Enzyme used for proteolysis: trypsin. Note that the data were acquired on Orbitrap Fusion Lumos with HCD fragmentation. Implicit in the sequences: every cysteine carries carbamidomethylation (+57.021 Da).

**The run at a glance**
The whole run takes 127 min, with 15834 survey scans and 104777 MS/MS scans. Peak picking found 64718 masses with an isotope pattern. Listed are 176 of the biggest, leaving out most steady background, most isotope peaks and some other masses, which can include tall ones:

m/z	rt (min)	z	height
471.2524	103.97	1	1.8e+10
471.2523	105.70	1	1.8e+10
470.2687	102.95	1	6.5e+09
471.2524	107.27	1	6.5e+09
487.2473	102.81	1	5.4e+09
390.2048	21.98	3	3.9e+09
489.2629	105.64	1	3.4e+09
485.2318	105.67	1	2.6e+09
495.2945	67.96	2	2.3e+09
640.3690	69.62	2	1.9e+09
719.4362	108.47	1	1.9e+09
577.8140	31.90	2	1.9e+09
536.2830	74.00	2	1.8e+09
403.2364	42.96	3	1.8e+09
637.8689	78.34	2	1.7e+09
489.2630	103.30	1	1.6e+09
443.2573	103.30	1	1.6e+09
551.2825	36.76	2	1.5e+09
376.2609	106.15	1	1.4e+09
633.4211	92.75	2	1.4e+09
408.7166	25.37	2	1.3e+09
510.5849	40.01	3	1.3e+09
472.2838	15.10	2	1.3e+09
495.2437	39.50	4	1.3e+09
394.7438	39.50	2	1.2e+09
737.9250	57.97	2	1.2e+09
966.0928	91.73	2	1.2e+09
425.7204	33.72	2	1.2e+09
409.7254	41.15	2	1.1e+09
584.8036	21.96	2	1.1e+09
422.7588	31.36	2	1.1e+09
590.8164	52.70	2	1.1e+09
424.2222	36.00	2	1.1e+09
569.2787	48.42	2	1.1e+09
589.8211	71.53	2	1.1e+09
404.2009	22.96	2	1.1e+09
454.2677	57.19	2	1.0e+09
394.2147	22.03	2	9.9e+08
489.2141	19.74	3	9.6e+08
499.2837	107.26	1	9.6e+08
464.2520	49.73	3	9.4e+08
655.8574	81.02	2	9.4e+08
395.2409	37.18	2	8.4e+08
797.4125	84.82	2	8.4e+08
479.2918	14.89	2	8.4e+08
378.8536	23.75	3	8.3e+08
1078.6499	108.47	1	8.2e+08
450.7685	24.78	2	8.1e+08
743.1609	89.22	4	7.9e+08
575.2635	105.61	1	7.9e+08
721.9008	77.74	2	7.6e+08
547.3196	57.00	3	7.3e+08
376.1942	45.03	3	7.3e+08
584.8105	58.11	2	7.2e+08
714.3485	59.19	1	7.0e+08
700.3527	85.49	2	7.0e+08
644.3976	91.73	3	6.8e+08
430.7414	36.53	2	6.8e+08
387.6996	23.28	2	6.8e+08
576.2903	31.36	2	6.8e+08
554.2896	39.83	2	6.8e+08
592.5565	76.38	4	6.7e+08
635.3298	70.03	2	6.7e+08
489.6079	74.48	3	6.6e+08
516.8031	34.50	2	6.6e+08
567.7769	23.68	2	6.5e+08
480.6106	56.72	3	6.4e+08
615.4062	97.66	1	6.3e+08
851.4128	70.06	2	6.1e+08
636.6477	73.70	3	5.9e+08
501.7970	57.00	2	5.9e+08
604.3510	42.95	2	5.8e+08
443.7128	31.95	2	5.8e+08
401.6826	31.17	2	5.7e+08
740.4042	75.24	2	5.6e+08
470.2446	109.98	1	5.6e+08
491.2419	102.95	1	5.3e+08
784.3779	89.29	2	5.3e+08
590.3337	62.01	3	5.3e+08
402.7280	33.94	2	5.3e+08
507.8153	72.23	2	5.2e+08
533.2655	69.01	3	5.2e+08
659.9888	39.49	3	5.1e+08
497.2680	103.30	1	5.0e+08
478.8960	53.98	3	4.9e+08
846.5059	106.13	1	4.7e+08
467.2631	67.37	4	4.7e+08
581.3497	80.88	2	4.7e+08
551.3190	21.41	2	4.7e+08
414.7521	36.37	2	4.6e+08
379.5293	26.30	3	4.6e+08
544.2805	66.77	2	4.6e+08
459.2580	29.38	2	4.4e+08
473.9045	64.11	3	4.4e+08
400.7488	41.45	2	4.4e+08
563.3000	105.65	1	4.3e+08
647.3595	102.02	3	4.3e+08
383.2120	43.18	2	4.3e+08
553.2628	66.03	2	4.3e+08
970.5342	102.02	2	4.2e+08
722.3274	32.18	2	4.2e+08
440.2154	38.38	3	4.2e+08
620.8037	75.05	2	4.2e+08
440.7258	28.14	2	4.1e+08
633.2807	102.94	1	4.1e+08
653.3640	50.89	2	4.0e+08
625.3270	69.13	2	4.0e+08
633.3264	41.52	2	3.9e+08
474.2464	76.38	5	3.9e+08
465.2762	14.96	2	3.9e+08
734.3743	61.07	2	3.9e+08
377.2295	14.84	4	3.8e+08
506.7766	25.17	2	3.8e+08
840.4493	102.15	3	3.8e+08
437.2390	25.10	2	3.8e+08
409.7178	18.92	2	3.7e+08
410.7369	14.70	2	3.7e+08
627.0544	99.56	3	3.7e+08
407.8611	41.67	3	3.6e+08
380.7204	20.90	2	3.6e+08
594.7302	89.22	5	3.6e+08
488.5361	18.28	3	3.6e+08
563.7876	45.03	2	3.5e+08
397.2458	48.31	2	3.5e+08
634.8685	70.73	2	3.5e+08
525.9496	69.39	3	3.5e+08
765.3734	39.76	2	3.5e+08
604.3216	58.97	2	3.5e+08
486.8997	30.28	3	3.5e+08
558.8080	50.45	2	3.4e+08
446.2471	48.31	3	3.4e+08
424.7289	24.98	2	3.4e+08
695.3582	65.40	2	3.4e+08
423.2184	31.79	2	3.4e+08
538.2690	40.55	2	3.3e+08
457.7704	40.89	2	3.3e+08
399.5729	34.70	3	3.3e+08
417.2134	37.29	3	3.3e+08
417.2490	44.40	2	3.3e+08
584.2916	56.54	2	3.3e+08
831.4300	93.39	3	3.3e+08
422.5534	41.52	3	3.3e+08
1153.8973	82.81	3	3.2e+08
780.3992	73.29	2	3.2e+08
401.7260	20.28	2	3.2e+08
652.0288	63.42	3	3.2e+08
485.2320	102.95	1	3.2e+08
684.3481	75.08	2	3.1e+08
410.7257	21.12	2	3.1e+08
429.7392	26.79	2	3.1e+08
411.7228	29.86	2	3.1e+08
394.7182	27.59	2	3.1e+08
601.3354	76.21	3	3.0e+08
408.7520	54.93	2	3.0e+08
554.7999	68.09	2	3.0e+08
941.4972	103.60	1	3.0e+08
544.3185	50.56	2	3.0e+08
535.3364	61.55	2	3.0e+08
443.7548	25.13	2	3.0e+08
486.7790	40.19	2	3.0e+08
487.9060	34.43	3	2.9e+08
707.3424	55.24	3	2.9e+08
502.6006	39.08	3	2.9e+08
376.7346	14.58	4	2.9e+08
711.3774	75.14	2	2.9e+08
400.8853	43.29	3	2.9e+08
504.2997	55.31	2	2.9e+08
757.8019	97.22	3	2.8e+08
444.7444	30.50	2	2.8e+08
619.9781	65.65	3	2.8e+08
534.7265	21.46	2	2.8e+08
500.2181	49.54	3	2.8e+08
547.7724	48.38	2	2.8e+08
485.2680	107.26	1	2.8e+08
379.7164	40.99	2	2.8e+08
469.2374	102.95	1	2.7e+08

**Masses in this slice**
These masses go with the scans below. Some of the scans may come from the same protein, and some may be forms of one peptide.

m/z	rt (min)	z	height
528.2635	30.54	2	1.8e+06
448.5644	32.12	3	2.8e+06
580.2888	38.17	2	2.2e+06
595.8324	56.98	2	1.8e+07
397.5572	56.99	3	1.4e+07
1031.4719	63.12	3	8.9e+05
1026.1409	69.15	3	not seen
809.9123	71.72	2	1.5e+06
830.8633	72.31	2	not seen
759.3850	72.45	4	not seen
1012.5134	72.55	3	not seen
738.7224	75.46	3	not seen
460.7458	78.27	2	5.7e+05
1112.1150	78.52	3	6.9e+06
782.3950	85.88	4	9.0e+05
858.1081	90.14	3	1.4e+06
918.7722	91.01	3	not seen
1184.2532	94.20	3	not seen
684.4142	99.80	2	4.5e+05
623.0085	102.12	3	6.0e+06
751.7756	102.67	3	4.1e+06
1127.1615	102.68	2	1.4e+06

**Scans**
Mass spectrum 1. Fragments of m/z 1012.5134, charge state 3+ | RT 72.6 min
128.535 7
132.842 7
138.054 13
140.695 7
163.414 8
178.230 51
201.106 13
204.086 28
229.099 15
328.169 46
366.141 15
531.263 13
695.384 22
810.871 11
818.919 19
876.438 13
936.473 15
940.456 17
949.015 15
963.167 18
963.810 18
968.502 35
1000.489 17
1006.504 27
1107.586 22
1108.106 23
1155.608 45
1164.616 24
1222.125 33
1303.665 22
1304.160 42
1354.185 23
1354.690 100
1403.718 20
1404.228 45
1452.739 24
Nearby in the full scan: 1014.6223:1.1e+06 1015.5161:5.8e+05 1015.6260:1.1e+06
ID: MPVTYDNGFLFIHTDKPVYTPHQSVK via the M+1 peak
Estimated confidence: 90%
Alternative assignments: nothing close
Annotation: 201.106 a2, 229.099 b2, 328.169 b3, 695.384 y6, 818.919 y14²⁺, 940.456 b16²⁺, 949.015 y16²⁺, 968.502 y25³⁺, 1006.504 prec-NH3³⁺, 1107.586 y19²⁺, 1155.608 y10, 1164.616 y20²⁺, 1222.125 y21²⁺, 1303.665 y22²⁺, 1304.160 y22²⁺+i, 1354.185 y23²⁺, 1354.690 y23²⁺+i, 1403.718 y24²⁺, 1404.228 y24²⁺+i

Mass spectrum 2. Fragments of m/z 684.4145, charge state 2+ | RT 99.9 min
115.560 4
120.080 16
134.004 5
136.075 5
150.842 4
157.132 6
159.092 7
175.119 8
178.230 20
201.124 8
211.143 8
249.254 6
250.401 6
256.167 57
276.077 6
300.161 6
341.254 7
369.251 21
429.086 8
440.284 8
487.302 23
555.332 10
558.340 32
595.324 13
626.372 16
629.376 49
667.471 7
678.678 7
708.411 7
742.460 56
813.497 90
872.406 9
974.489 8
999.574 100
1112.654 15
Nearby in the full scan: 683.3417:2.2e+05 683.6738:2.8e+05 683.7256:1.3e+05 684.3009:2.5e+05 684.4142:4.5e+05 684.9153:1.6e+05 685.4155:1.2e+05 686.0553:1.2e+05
ID: AALLWALAAALQR
Estimated confidence: 99%
Alternative assignments: nothing close
Annotation: 159.092 imm(W), 175.119 y1, 256.167 b3, 341.254 a4, 369.251 b4, 487.302 y4, 555.332 b5, 558.340 y5, 626.372 b6, 629.376 y6, 742.460 y7, 813.497 y8, 999.574 y9, 1112.654 y10

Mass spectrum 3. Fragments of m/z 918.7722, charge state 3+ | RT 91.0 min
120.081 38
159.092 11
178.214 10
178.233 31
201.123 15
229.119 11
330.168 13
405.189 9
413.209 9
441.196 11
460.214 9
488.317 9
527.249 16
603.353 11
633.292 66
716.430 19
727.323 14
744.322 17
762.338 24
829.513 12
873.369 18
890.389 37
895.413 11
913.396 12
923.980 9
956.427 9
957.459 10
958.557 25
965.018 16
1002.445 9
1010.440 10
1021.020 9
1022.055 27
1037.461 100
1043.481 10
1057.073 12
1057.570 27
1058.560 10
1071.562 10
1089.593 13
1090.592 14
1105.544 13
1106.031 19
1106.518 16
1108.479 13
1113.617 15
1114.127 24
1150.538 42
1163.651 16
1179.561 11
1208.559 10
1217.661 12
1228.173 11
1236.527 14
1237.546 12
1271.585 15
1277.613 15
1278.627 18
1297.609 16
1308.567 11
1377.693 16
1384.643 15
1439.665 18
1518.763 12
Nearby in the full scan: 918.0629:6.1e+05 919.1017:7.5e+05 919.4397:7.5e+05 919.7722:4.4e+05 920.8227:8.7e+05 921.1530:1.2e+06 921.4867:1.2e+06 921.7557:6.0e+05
ID: DLTTNPQGESLDVSFLFQEPMEEK
Estimated confidence: 99%
Alternative assignments: nothing close
Annotation: 120.081 imm(F), 201.123 a2, 229.119 b2, 330.168 b3, 413.209 b4-H2O, 527.249 b5-H2O, 633.292 y5, 744.322 y6-H2O, 762.338 y6, 873.369 y7-NH3, 890.389 y7, 956.427 b9, 1037.461 y8, 1043.481 b10, 1150.538 y9, 1271.585 b12, 1297.609 y10, 1384.643 y11, 1439.665 b14-H2O

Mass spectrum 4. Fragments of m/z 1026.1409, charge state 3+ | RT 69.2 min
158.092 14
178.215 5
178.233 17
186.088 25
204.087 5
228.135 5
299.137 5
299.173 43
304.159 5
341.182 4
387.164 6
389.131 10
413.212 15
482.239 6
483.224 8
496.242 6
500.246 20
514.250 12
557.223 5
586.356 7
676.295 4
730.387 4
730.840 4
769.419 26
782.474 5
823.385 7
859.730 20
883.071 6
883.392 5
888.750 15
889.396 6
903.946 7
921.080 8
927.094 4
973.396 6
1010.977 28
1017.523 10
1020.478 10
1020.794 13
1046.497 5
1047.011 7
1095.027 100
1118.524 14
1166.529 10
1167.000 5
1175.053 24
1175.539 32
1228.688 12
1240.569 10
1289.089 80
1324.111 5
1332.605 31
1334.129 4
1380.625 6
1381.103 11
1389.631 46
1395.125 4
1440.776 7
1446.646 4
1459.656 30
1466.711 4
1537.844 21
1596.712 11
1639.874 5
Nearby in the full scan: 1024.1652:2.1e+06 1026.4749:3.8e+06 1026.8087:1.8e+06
ID: NAINSPMCPAPVEVHPEDSLLEENEER
Estimated confidence: 99%
Alternative assignments: nothing close
Annotation: 158.092 a2, 186.088 b2, 228.135 internal IN, 299.137 internal NSP, 299.173 b3, 304.159 y2, 389.131 internal PMC, 413.212 b4, 482.239 b5-H2O, 483.224 b5-NH3, 500.246 b5, 557.223 internal PMCPA, 676.295 y5, 1010.977 y17²⁺, 1020.478 prec-NH3³⁺, 1046.497 y18²⁺, 1095.027 y19²⁺, 1118.524 y9, 1166.529 y20-NH3²⁺, 1175.053 y20²⁺, 1240.569 y21²⁺, 1289.089 y22²⁺, 1324.111 y23-NH3²⁺, 1332.605 y23²⁺, 1380.625 y24-H2O²⁺, 1381.103 y24-NH3²⁺, 1389.631 y24²⁺, 1459.656 y12, 1596.712 y13

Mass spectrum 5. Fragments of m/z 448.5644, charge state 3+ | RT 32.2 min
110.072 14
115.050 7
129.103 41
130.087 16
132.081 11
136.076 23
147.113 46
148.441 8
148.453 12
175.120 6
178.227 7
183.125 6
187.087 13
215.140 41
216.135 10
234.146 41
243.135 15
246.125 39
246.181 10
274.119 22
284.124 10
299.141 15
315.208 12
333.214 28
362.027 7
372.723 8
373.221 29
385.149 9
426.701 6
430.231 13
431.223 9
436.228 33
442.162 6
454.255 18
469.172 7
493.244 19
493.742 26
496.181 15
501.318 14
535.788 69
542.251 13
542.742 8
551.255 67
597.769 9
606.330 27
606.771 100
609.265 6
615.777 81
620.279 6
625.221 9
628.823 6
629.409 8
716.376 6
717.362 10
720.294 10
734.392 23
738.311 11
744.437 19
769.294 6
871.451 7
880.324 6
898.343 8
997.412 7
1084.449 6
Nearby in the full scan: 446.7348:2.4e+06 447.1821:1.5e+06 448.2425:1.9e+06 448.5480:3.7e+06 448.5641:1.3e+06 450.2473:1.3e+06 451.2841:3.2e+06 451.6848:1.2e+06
ID: SWYYDKKPTR
Estimated confidence: 99%
Alternative assignments: nothing close
Annotation: 136.076 imm(Y), 175.120 y1, 246.125 a2, 274.119 b2, 315.208 y5²⁺, 372.723 y6²⁺, 373.221 y3, 442.162 internal YYD, 454.255 y7²⁺, 501.318 y4, 535.788 y8²⁺, 628.823 y9²⁺, 629.409 y5, 744.437 y6
Likely co-fragmented peptide: LEDDHQLCVSK/3 at m/z 448.55, with 147.113 y1, 234.146 y2, 243.135 b2, 333.214 y3, 493.244 y4, 606.330 y5, 734.392 y6, 738.311 b6, 871.451 y7

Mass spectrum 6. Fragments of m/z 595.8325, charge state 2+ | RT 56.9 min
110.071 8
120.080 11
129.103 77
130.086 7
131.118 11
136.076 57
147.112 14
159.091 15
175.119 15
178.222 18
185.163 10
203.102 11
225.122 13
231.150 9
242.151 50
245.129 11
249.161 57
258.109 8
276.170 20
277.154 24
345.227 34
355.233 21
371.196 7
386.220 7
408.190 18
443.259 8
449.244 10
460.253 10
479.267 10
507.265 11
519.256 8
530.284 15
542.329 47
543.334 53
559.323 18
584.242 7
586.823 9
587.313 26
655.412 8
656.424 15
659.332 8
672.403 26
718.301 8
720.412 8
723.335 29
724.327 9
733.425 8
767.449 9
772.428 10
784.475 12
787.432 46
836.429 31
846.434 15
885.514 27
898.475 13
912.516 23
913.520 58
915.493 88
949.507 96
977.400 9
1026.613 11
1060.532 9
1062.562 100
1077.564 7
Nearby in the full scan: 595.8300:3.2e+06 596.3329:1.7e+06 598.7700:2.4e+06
ID: KFQDLVDAVR
Estimated confidence: 99%
Alternative assignments: nothing close
Annotation: 120.080 imm(F), 175.119 y1, 276.170 b2, 345.227 y3, 386.220 b3-H2O, 449.244 y8-H2O²⁺, 460.253 y4, 519.256 b4, 559.323 y5, 586.823 prec-H2O²⁺, 587.313 prec-NH3²⁺, 672.403 y6, 787.432 y7, 846.434 b7, 898.475 y8-NH3, 915.493 y8, 1062.562 y9

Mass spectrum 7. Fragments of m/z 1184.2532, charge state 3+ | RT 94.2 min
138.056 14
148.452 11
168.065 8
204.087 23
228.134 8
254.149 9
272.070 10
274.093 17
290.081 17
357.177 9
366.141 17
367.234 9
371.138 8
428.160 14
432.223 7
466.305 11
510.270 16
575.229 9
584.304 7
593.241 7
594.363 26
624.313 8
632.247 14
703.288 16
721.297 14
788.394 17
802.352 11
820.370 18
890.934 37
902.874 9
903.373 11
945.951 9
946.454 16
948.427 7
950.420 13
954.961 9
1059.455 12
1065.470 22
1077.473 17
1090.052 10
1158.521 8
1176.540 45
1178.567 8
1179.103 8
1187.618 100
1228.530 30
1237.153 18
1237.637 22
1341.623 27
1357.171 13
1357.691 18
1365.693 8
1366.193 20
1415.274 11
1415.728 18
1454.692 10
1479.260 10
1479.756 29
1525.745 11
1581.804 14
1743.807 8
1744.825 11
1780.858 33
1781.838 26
ID: ECVGFGAVQEVPVGLVQPASAILYDYYNPEHK via the M+1 peak
Estimated confidence: 85%
Alternative assignments: nothing close
Annotation: 228.134 internal VQ, 254.149 internal PVG, 272.070 b2-H2O, 290.081 b2, 357.177 internal VQE, 367.234 internal PVGL, 371.138 b3-H2O, 428.160 b4-H2O, 466.305 internal PVGLV, 510.270 y4, 575.229 b5-H2O, 593.241 b5, 594.363 internal PVGLVQ, 624.313 y5, 632.247 b6-H2O, 703.288 b7-H2O, 721.297 b7, 802.352 b8-H2O, 820.370 b8, 890.934 y15²⁺, 945.951 y16-H2O²⁺, 946.454 y16-NH3²⁺, 948.427 b9, 954.961 y16²⁺, 1059.455 b10-H2O, 1065.470 y8, 1077.473 b10, 1158.521 b11-H2O, 1176.540 b11, 1179.103 y21-NH3²⁺, 1187.618 y21²⁺, 1228.530 y9, 1237.153 y22²⁺, 1341.623 y10, 1357.171 y24-NH3²⁺, 1365.693 y24²⁺, 1366.193 y24²⁺+i, 1454.692 y11, 1479.260 y27²⁺, 1479.756 y27²⁺+i, 1525.745 y12, 1780.858 y15

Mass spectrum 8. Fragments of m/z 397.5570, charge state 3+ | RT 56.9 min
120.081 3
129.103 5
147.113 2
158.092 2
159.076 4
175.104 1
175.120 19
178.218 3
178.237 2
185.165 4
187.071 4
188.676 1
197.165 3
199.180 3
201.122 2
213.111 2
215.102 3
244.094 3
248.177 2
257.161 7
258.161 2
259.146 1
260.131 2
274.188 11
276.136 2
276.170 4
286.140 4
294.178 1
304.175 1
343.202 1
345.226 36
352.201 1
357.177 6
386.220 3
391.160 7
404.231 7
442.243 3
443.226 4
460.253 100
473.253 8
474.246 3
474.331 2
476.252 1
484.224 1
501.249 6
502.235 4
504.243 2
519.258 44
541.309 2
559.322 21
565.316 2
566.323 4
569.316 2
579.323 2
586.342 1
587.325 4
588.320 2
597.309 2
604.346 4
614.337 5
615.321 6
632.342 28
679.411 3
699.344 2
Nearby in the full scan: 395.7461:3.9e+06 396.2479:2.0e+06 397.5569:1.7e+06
The same neutral mass as scan 6, in a different charge state and at about the same time. Recurring here: scan 6's b2, b4, y1, y3, y4 and y5.
ID: KFQDLVDAVR
Estimated confidence: 99%
Alternative assignments: nothing close
Annotation: 120.081 imm(F), 158.092 y1-NH3, 159.076 internal DA-CO, 175.120 y1, 187.071 internal DA, 215.102 internal VD, 244.094 internal QD, 248.177 a2, 257.161 y2-NH3, 258.161 b2-H2O, 259.146 b2-NH3, 260.131 b4²⁺, 274.188 y2, 276.136 internal FQ, 276.170 b2, 286.140 internal VDA, 345.226 y3, 357.177 internal QDL, 386.220 b3-H2O, 391.160 internal FQD, 404.231 b3, 442.243 y4-H2O, 443.226 y4-NH3, 460.253 y4, 501.249 b4-H2O, 502.235 b4-NH3, 504.243 internal FQDL, 519.258 b4, 541.309 y5-H2O, 559.322 y5, 604.346 a5, 614.337 b5-H2O, 615.321 b5-NH3, 632.342 b5

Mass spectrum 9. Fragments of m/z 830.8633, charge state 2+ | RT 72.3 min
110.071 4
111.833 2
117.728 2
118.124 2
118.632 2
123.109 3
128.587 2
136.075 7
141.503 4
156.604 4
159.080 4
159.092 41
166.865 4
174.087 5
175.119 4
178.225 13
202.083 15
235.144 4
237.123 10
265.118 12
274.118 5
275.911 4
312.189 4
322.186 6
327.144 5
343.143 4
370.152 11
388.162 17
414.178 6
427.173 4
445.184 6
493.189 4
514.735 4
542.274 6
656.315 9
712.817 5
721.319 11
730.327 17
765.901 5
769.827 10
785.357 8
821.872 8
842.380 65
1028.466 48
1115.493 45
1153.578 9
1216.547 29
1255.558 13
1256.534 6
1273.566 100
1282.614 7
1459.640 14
ID: NSWGTSWGENGYFR
Estimated confidence: 99%
Alternative assignments: nothing close
Annotation: 136.075 imm(Y), 159.092 imm(W), 174.087 a2, 175.119 y1, 202.083 b2, 274.118 internal SW, 322.186 y2, 370.152 b3-H2O, 388.162 b3, 427.173 b4-H2O, 445.184 b4, 514.735 y8²⁺, 542.274 y4, 656.315 y5, 721.319 y12-H2O²⁺, 730.327 y12²⁺, 785.357 y6, 842.380 y7, 1028.466 y8, 1115.493 y9, 1216.547 y10, 1255.558 y11-H2O, 1256.534 y11-NH3, 1273.566 y11, 1459.640 y12

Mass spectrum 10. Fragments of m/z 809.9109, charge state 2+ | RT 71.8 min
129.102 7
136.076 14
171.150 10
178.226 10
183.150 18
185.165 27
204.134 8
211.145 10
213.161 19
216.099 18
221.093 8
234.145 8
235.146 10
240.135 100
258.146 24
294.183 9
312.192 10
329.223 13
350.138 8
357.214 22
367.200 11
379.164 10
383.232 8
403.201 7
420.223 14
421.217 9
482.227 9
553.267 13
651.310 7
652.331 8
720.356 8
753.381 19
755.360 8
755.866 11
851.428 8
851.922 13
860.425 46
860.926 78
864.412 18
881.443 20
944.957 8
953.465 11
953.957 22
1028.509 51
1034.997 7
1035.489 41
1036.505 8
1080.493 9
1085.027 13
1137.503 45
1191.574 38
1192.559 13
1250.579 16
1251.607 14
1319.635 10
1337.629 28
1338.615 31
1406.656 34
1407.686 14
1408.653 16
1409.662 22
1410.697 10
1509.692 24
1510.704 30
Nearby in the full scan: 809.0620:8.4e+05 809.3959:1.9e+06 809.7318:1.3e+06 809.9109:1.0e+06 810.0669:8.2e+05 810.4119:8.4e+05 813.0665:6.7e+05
ID: LVSQYFQTVADYGK
Estimated confidence: 99%
Alternative assignments: nothing close
Annotation: 129.102 y1-H2O, 136.076 imm(Y), 185.165 a2, 204.134 y2, 213.161 b2, 350.138 internal ADY, 367.200 y3, 379.164 internal SQY, 482.227 y4, 553.267 y5, 651.310 y11-H2O²⁺, 652.331 y6, 753.381 y7, 864.412 y8-NH3, 881.443 y8, 1028.509 y9, 1191.574 y10, 1319.635 y11, 1406.656 y12

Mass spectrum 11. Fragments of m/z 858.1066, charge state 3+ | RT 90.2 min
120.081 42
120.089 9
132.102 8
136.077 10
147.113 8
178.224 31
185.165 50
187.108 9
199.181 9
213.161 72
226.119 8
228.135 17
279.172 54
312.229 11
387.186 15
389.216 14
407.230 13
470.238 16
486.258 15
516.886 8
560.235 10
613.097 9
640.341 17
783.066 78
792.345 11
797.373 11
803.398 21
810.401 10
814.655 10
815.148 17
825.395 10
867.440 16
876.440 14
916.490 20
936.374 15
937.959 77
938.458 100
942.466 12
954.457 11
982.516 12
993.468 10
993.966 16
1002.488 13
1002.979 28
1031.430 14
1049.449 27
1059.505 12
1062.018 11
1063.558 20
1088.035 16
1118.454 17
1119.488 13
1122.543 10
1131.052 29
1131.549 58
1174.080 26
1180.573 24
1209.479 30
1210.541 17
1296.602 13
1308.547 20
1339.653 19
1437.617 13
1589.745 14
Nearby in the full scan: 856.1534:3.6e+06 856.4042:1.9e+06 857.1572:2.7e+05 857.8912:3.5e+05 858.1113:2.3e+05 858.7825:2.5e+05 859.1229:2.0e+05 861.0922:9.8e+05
ID: VLVSGLEPSTSYEFFLYGLHEGK
Estimated confidence: 99%
Alternative assignments: nothing close
Annotation: 120.081 imm(F), 136.077 imm(Y), 147.113 y1, 185.165 a2, 187.108 y2-NH3, 213.161 b2, 312.229 b3, 387.186 internal SGLE, 470.238 y4, 640.341 y6, 803.398 y7, 916.490 y8, 937.959 y16²⁺, 938.458 y16²⁺+i, 993.468 y17-H2O²⁺, 993.966 y17-NH3²⁺, 1002.488 y17²⁺, 1063.558 y9, 1122.543 y20-NH3²⁺, 1131.052 y20²⁺, 1131.549 y20²⁺+i, 1180.573 y21²⁺, 1339.653 y11, 1589.745 y13

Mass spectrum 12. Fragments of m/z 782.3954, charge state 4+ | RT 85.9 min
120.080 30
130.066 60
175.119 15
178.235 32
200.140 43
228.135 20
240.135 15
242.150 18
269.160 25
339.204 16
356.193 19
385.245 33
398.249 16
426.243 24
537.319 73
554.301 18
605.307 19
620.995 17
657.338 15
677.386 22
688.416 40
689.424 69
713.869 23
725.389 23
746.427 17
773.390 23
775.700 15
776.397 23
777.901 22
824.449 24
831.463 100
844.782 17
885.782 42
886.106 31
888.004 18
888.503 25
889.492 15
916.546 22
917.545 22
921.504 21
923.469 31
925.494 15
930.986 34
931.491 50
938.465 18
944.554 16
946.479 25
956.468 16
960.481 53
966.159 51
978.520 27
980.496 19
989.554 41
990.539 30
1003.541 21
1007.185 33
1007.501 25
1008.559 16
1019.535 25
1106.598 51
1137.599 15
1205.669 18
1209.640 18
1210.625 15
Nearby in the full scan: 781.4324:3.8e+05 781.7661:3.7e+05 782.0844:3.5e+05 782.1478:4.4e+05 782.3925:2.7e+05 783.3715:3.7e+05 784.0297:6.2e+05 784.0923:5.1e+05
ID: STTCQQQM(ox)QELLPAKDIEALFVSESKK via the M+1 peak
Estimated confidence: 80%
Alternative assignments: nothing close
Annotation: 120.080 imm(F), 677.386 y6, 777.901 prec-NH3⁴⁺, 824.449 y7, 831.463 y15²⁺, 888.004 y16²⁺, 888.503 y16²⁺+i, 944.554 y17²⁺, 1008.559 y9, 1137.599 y10, 1210.625 y21²⁺

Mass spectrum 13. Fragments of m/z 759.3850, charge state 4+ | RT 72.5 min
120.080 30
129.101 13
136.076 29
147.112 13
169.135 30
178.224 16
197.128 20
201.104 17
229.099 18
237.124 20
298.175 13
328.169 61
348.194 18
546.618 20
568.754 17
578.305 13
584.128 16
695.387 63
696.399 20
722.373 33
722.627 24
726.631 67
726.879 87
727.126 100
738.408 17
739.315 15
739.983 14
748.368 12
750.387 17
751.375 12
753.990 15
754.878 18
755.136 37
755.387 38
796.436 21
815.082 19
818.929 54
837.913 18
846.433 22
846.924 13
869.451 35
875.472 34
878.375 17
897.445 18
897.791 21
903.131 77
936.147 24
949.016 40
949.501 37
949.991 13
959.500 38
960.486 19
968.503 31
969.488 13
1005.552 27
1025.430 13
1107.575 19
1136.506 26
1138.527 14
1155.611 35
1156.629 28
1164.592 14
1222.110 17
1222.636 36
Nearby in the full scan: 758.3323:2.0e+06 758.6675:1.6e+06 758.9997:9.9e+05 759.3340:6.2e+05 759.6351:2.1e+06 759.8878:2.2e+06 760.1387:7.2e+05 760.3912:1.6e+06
ID: MPVTYDNGFLFIHTDKPVYTPHQSVK
Estimated confidence: 99%
Alternative assignments: nothing close
Annotation: 120.080 imm(F), 129.101 y1-H2O, 136.076 imm(Y), 147.112 y1, 169.135 internal PV-CO, 197.128 internal PV, 201.104 a2, 229.099 b2, 298.175 internal PVT, 328.169 b3, 348.194 y6²⁺, 578.305 y10²⁺, 695.387 y6, 750.387 y13²⁺, 754.878 prec-H2O⁴⁺, 755.136 prec-NH3⁴⁺, 755.387 prec-NH3⁴⁺+i, 796.436 y7, 815.082 y21³⁺, 818.929 y14²⁺, 869.451 y22³⁺, 875.472 y15²⁺, 878.375 b8, 903.131 y23³⁺, 936.147 y24³⁺, 949.016 y16²⁺, 959.500 y8, 968.503 y25³⁺, 1005.552 y17²⁺, 1025.430 b9, 1107.575 y19²⁺, 1138.527 b10, 1155.611 y10, 1164.592 y20²⁺, 1222.110 y21²⁺

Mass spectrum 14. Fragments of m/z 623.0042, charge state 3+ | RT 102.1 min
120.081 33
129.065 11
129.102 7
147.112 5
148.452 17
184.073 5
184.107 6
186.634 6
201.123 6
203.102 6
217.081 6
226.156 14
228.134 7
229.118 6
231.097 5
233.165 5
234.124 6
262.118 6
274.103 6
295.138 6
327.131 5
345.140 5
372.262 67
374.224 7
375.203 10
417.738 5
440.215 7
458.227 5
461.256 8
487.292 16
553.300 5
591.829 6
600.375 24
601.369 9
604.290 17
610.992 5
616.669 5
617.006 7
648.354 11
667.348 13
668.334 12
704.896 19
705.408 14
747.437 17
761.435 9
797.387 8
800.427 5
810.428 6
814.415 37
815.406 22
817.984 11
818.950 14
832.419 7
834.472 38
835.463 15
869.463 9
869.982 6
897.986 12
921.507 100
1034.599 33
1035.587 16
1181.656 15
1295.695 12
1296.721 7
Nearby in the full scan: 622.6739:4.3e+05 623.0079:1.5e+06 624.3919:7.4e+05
ID: AGTDLLNFLSSFIDPKK via the M+1 peak
Estimated confidence: 90%
Alternative assignments: nothing close
Annotation: 120.081 imm(F), 129.065 b2, 129.102 y1-H2O, 147.112 y1, 186.634 y3²⁺, 201.123 internal LS, 217.081 internal TD, 226.156 internal PK, 228.134 internal LN, 229.118 internal DL, 234.124 internal NF-CO, 262.118 internal NF, 274.103 internal GTD, 327.131 b4-H2O, 345.140 b4, 372.262 y3, 374.224 y6²⁺, 375.203 internal LNF, 417.738 y7²⁺, 440.215 b5-H2O, 458.227 b5, 461.256 y8²⁺, 487.292 y4, 553.300 b6-H2O, 600.375 y5, 616.669 prec-H2O³⁺, 617.006 prec-NH3³⁺, 648.354 y11²⁺, 667.348 b7-H2O, 668.334 b7-NH3, 704.896 y12²⁺, 747.437 y6, 761.435 y13²⁺, 810.428 y14-NH3²⁺, 814.415 b8-H2O, 815.406 b8-NH3, 818.950 y14²⁺, 832.419 b8, 834.472 y7, 869.463 y15²⁺, 897.986 y16²⁺, 921.507 y8, 1034.599 y9, 1181.656 y10, 1295.695 y11

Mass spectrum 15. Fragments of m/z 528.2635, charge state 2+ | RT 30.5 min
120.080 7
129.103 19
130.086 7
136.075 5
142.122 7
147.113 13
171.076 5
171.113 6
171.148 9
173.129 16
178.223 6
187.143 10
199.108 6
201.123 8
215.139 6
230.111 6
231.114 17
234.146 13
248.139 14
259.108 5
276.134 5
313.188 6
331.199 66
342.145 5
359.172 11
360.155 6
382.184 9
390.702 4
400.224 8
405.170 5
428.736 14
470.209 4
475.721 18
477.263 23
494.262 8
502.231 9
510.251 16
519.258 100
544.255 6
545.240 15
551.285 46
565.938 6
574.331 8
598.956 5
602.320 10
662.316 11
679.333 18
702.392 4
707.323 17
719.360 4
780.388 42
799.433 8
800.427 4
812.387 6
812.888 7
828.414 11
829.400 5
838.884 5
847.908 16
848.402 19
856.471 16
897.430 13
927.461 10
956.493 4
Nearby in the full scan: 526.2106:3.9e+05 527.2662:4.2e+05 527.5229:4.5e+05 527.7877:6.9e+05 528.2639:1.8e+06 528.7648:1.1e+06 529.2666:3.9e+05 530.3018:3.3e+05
ID: QFTQGYPSK
Estimated confidence: 99%
Alternative assignments: nothing close
Annotation: 120.080 imm(F), 129.103 y1-H2O, 130.086 y1-NH3, 136.075 imm(Y), 147.113 y1, 234.146 y2, 248.139 a2, 259.108 b2-NH3, 276.134 b2, 313.188 y3-H2O, 331.199 y3, 359.172 b3-H2O, 360.155 b3-NH3, 382.184 y7-NH3²⁺, 390.702 y7²⁺, 494.262 y4, 519.258 prec-H2O²⁺, 544.255 b5-H2O, 545.240 b5-NH3, 551.285 y5, 662.316 y6-NH3, 707.323 b6-H2O, 780.388 y7, 927.461 y8

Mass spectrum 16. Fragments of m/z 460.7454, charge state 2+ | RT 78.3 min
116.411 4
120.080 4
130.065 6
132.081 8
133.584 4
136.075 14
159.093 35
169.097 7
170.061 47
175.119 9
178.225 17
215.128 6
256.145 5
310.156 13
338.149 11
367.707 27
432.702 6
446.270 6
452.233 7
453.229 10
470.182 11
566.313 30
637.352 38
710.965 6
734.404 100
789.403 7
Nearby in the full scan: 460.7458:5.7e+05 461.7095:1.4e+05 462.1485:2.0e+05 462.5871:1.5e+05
ID: WPAIFMR
Estimated confidence: 99%
Alternative assignments: nothing close
Annotation: 120.080 imm(F), 159.093 imm(W), 169.097 internal PA, 175.119 y1, 256.145 a2, 367.707 y6²⁺, 452.233 prec-NH3²⁺, 453.229 y3, 566.313 y4, 637.352 y5, 734.404 y6

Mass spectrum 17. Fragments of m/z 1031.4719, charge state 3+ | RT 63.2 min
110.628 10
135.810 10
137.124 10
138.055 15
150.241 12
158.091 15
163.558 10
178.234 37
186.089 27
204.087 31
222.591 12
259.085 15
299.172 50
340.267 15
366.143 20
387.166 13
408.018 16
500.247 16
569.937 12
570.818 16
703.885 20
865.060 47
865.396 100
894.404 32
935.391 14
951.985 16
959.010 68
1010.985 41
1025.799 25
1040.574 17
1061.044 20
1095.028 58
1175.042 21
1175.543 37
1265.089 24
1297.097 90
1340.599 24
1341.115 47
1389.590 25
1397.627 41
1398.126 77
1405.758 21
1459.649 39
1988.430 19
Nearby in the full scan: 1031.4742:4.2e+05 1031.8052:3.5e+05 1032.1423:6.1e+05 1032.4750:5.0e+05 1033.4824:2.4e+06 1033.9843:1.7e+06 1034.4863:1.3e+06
Relative to scan 4, the neutral mass is about 15.99 Da heavier. Shared peaks include scan 4's b2, b3, b5, y12, y17²⁺, y19²⁺ and y20²⁺. Shifted by that mass, divided by the ion's charge: that scan's y22²⁺ to 1297.097, y23²⁺ to 1340.599.
ID: NAINSPM(ox)CPAPVEVHPEDSLLEENEER
Estimated confidence: 90%
Alternative assignments: nothing close
Annotation: 158.091 a2, 186.089 b2, 299.172 b3, 500.247 b5, 1010.985 y17²⁺, 1025.799 prec-NH3³⁺, 1095.028 y19²⁺, 1175.042 y20²⁺, 1175.543 y20²⁺+i, 1265.089 b23-NH3²⁺, 1297.097 y22²⁺, 1340.599 y23²⁺, 1397.627 b13, 1459.649 y12

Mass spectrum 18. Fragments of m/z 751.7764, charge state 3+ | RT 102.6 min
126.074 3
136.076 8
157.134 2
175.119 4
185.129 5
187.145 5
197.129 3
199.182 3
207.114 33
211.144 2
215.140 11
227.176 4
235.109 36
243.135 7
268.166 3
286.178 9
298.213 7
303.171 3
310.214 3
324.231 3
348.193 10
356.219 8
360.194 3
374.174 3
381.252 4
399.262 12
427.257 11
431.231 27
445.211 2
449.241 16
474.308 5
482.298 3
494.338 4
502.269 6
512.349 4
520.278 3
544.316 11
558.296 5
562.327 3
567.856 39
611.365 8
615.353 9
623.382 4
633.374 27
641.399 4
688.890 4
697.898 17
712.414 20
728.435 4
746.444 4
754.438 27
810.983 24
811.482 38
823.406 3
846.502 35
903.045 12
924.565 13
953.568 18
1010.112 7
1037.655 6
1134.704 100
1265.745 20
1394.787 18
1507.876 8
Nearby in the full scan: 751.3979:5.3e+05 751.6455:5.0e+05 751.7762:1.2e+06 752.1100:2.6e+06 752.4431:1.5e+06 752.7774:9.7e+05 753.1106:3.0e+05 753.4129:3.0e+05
ID: AYITIALLEMPLLVTHSIVR
Estimated confidence: 99%
Alternative assignments: nothing close
Annotation: 136.076 imm(Y), 157.134 internal IA-CO, 175.119 y1, 185.129 internal IA, 187.145 internal IT-CO, 197.129 internal IT-H2O, 199.182 internal LL-CO, 207.114 a2, 211.144 internal PL, 215.140 internal IT, 227.176 internal LL, 235.109 b2, 243.135 internal LE, 268.166 internal TIA-H2O, 286.178 internal TIA, 298.213 internal IAL, 324.231 internal PLL, 348.193 b3, 356.219 internal LLE, 374.174 internal LEM, 399.262 internal ITIA, 427.257 internal ALLE, 431.231 b4-H2O, 449.241 b4, 474.308 y4, 544.316 b5-H2O, 562.327 b5, 567.856 y10²⁺, 611.365 y5, 615.353 b6-H2O, 633.374 y11²⁺, 688.890 y12-H2O²⁺, 697.898 y12²⁺, 712.414 y6, 728.435 b7-H2O, 746.444 b7, 754.438 y13²⁺, 810.983 y14²⁺, 811.482 y7, 846.502 y15²⁺, 903.045 y16²⁺, 924.565 y8, 953.568 y17²⁺, 1010.112 y18²⁺, 1037.655 y9, 1134.704 y10, 1265.745 y11, 1394.787 y12, 1507.876 y13

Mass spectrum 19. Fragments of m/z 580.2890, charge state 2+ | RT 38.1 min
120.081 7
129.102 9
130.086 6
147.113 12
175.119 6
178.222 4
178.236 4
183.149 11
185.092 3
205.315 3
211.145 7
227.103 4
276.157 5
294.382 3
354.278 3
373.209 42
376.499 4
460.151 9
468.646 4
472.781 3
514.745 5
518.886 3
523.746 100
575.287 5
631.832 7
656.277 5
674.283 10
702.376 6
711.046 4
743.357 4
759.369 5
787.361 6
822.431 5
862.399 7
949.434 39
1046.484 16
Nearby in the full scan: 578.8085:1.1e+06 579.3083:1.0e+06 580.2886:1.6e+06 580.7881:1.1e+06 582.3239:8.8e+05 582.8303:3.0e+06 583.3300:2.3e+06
ID: LPSCDTIPEK
Estimated confidence: 99%
Alternative assignments: nothing close
Annotation: 129.102 y1-H2O, 130.086 y1-NH3, 147.113 y1, 183.149 a2, 185.092 internal PS, 211.145 b2, 227.103 internal PE, 276.157 y2, 373.209 y3, 460.151 internal PSCD, 514.745 y9-H2O²⁺, 523.746 y9²⁺, 656.277 b6-H2O, 674.283 b6, 702.376 y6, 759.369 a7, 787.361 b7, 862.399 y7, 949.434 y8, 1046.484 y9

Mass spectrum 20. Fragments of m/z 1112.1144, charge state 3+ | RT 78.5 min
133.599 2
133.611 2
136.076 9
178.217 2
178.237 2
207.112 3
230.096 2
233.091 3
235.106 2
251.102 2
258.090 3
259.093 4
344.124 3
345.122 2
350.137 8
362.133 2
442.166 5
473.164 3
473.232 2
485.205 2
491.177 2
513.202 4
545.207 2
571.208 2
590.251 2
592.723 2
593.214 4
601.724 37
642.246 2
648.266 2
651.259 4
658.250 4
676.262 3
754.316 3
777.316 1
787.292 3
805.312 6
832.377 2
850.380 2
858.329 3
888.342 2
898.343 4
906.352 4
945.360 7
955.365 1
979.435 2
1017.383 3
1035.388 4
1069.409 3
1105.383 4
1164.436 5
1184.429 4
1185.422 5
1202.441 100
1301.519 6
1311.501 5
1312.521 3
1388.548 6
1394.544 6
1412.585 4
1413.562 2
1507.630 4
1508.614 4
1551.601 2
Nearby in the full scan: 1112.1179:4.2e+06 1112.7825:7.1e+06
ID: AYDYYETEEFTIEEYSVPCSAESEHGND
Estimated confidence: 99%
Alternative assignments: nothing close
Annotation: 136.076 imm(Y), 207.112 a2, 230.096 internal PC-CO, 233.091 internal YS-H2O, 235.106 b2, 251.102 internal YS, 258.090 internal PC, 259.093 internal EE, 345.122 internal PCS, 350.137 b3, 442.166 y4, 485.205 a4, 513.202 b4, 545.207 internal PCSAE, 571.208 y5, 592.723 y11-H2O²⁺, 593.214 y11-NH3²⁺, 601.724 y11²⁺, 642.246 y12-H2O²⁺, 648.266 a5, 651.259 y12²⁺, 658.250 y6, 676.262 b5, 777.316 a6, 787.292 y7, 805.312 b6, 858.329 y8, 888.342 b7-H2O, 906.352 b7, 945.360 y9, 1017.383 b8-H2O, 1035.388 b8, 1105.383 y10, 1164.436 b9, 1184.429 y11-H2O, 1185.422 y11-NH3, 1202.441 y11, 1301.519 y12, 1311.501 b10, 1388.548 y13, 1394.544 b11-H2O, 1507.630 b12-H2O, 1551.601 y14

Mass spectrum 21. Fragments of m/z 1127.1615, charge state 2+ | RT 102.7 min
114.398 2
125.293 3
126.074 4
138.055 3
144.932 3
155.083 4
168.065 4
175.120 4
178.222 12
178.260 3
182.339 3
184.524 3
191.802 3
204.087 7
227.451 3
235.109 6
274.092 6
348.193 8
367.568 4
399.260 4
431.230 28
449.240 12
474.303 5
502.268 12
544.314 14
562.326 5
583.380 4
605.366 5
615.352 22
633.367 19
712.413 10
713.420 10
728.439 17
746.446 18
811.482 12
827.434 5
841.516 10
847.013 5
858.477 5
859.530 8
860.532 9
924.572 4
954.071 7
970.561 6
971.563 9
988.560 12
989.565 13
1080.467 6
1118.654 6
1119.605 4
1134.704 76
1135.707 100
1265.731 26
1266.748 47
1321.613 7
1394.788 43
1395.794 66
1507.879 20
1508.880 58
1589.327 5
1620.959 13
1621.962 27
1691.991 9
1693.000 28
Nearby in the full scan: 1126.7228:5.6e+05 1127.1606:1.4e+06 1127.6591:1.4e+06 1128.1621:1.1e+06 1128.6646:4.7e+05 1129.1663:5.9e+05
Same neutral mass as scan 18, at another charge and at about the same time. Recurring here: that scan's y4, y6, y7, y8, y10, y11, y12 and y13.
ID: AYITIALLEMPLLVTHSIVR
Estimated confidence: 99%
Alternative assignments: nothing close
Annotation: 175.120 y1, 235.109 b2, 348.193 b3, 399.260 internal ITIA, 431.230 b4-H2O, 449.240 b4, 474.303 y4, 544.314 b5-H2O, 562.326 b5, 605.366 a6, 615.352 b6-H2O, 633.367 b6, 712.413 y6, 728.439 b7-H2O, 746.446 b7, 811.482 y7, 841.516 b8-H2O, 859.530 b8, 860.532 b8+i, 924.572 y8, 970.561 b9-H2O, 1118.654 prec-NH3²⁺, 1119.605 b10, 1134.704 y10, 1135.707 y10+i, 1265.731 y11, 1394.788 y12, 1395.794 y12+i, 1507.879 y13, 1620.959 y14, 1691.991 y15

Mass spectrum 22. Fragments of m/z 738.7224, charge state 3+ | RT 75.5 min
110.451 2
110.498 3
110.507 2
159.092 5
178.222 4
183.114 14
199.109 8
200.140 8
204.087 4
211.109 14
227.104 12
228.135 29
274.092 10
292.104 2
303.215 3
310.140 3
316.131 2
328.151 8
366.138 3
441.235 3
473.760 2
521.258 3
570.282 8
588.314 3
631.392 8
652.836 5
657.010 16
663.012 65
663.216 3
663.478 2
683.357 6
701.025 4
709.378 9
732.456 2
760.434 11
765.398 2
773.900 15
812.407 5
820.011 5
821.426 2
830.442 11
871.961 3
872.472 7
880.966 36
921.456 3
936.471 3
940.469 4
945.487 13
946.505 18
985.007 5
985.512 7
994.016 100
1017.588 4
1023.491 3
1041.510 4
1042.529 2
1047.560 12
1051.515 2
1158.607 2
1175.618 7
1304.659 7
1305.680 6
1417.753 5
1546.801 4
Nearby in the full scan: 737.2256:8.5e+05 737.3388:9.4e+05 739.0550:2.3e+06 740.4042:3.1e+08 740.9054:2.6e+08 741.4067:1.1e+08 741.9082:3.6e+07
ID: LNPETLELEQTWETNIRK
Estimated confidence: 99%
Alternative assignments: nothing close
Annotation: 159.092 imm(W), 199.109 internal PE-CO, 200.140 a2, 211.109 b2-NH3, 227.104 internal PE, 228.135 b2, 303.215 y2, 310.140 internal PET-H2O, 316.131 internal WE, 328.151 internal PET, 441.235 internal PETL, 473.760 y7²⁺, 570.282 internal PETLE, 588.314 y9²⁺, 631.392 y5, 652.836 y10²⁺, 663.012 y16³⁺, 701.025 y17³⁺, 709.378 y11²⁺, 760.434 y6, 773.900 y12²⁺, 830.442 y13²⁺, 871.961 y14-H2O²⁺, 880.966 y14²⁺, 945.487 y15²⁺, 946.505 y7, 985.007 y16-H2O²⁺, 985.512 y16-H2O²⁺+i, 994.016 y16²⁺, 1042.529 y17-NH3²⁺, 1047.560 y8, 1175.618 y9, 1304.659 y10, 1417.753 y11, 1546.801 y12

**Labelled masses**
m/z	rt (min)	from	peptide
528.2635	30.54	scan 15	QFTQGYPSK
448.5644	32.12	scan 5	SWYYDKKPTR
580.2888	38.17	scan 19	LPSCDTIPEK
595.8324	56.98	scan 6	KFQDLVDAVR
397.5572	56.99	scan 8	KFQDLVDAVR
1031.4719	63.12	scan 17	NAINSPM(ox)CPAPVEVHPEDSLLEENEER
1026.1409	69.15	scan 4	NAINSPMCPAPVEVHPEDSLLEENEER
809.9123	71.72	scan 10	LVSQYFQTVADYGK
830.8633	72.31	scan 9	NSWGTSWGENGYFR
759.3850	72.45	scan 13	MPVTYDNGFLFIHTDKPVYTPHQSVK
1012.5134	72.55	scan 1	MPVTYDNGFLFIHTDKPVYTPHQSVK via the M+1 peak
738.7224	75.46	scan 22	LNPETLELEQTWETNIRK
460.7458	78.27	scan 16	WPAIFMR
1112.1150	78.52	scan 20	AYDYYETEEFTIEEYSVPCSAESEHGND
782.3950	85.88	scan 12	STTCQQQM(ox)QELLPAKDIEALFVSESKK via the M+1 peak (uncertain)
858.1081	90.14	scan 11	VLVSGLEPSTSYEFFLYGLHEGK
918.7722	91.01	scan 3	DLTTNPQGESLDVSFLFQEPMEEK
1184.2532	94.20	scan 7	ECVGFGAVQEVPVGLVQPASAILYDYYNPEHK via the M+1 peak
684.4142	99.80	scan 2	AALLWALAAALQR
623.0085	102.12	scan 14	AGTDLLNFLSSFIDPKK via the M+1 peak
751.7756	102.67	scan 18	AYITIALLEMPLLVTHSIVR
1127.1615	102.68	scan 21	AYITIALLEMPLLVTHSIVR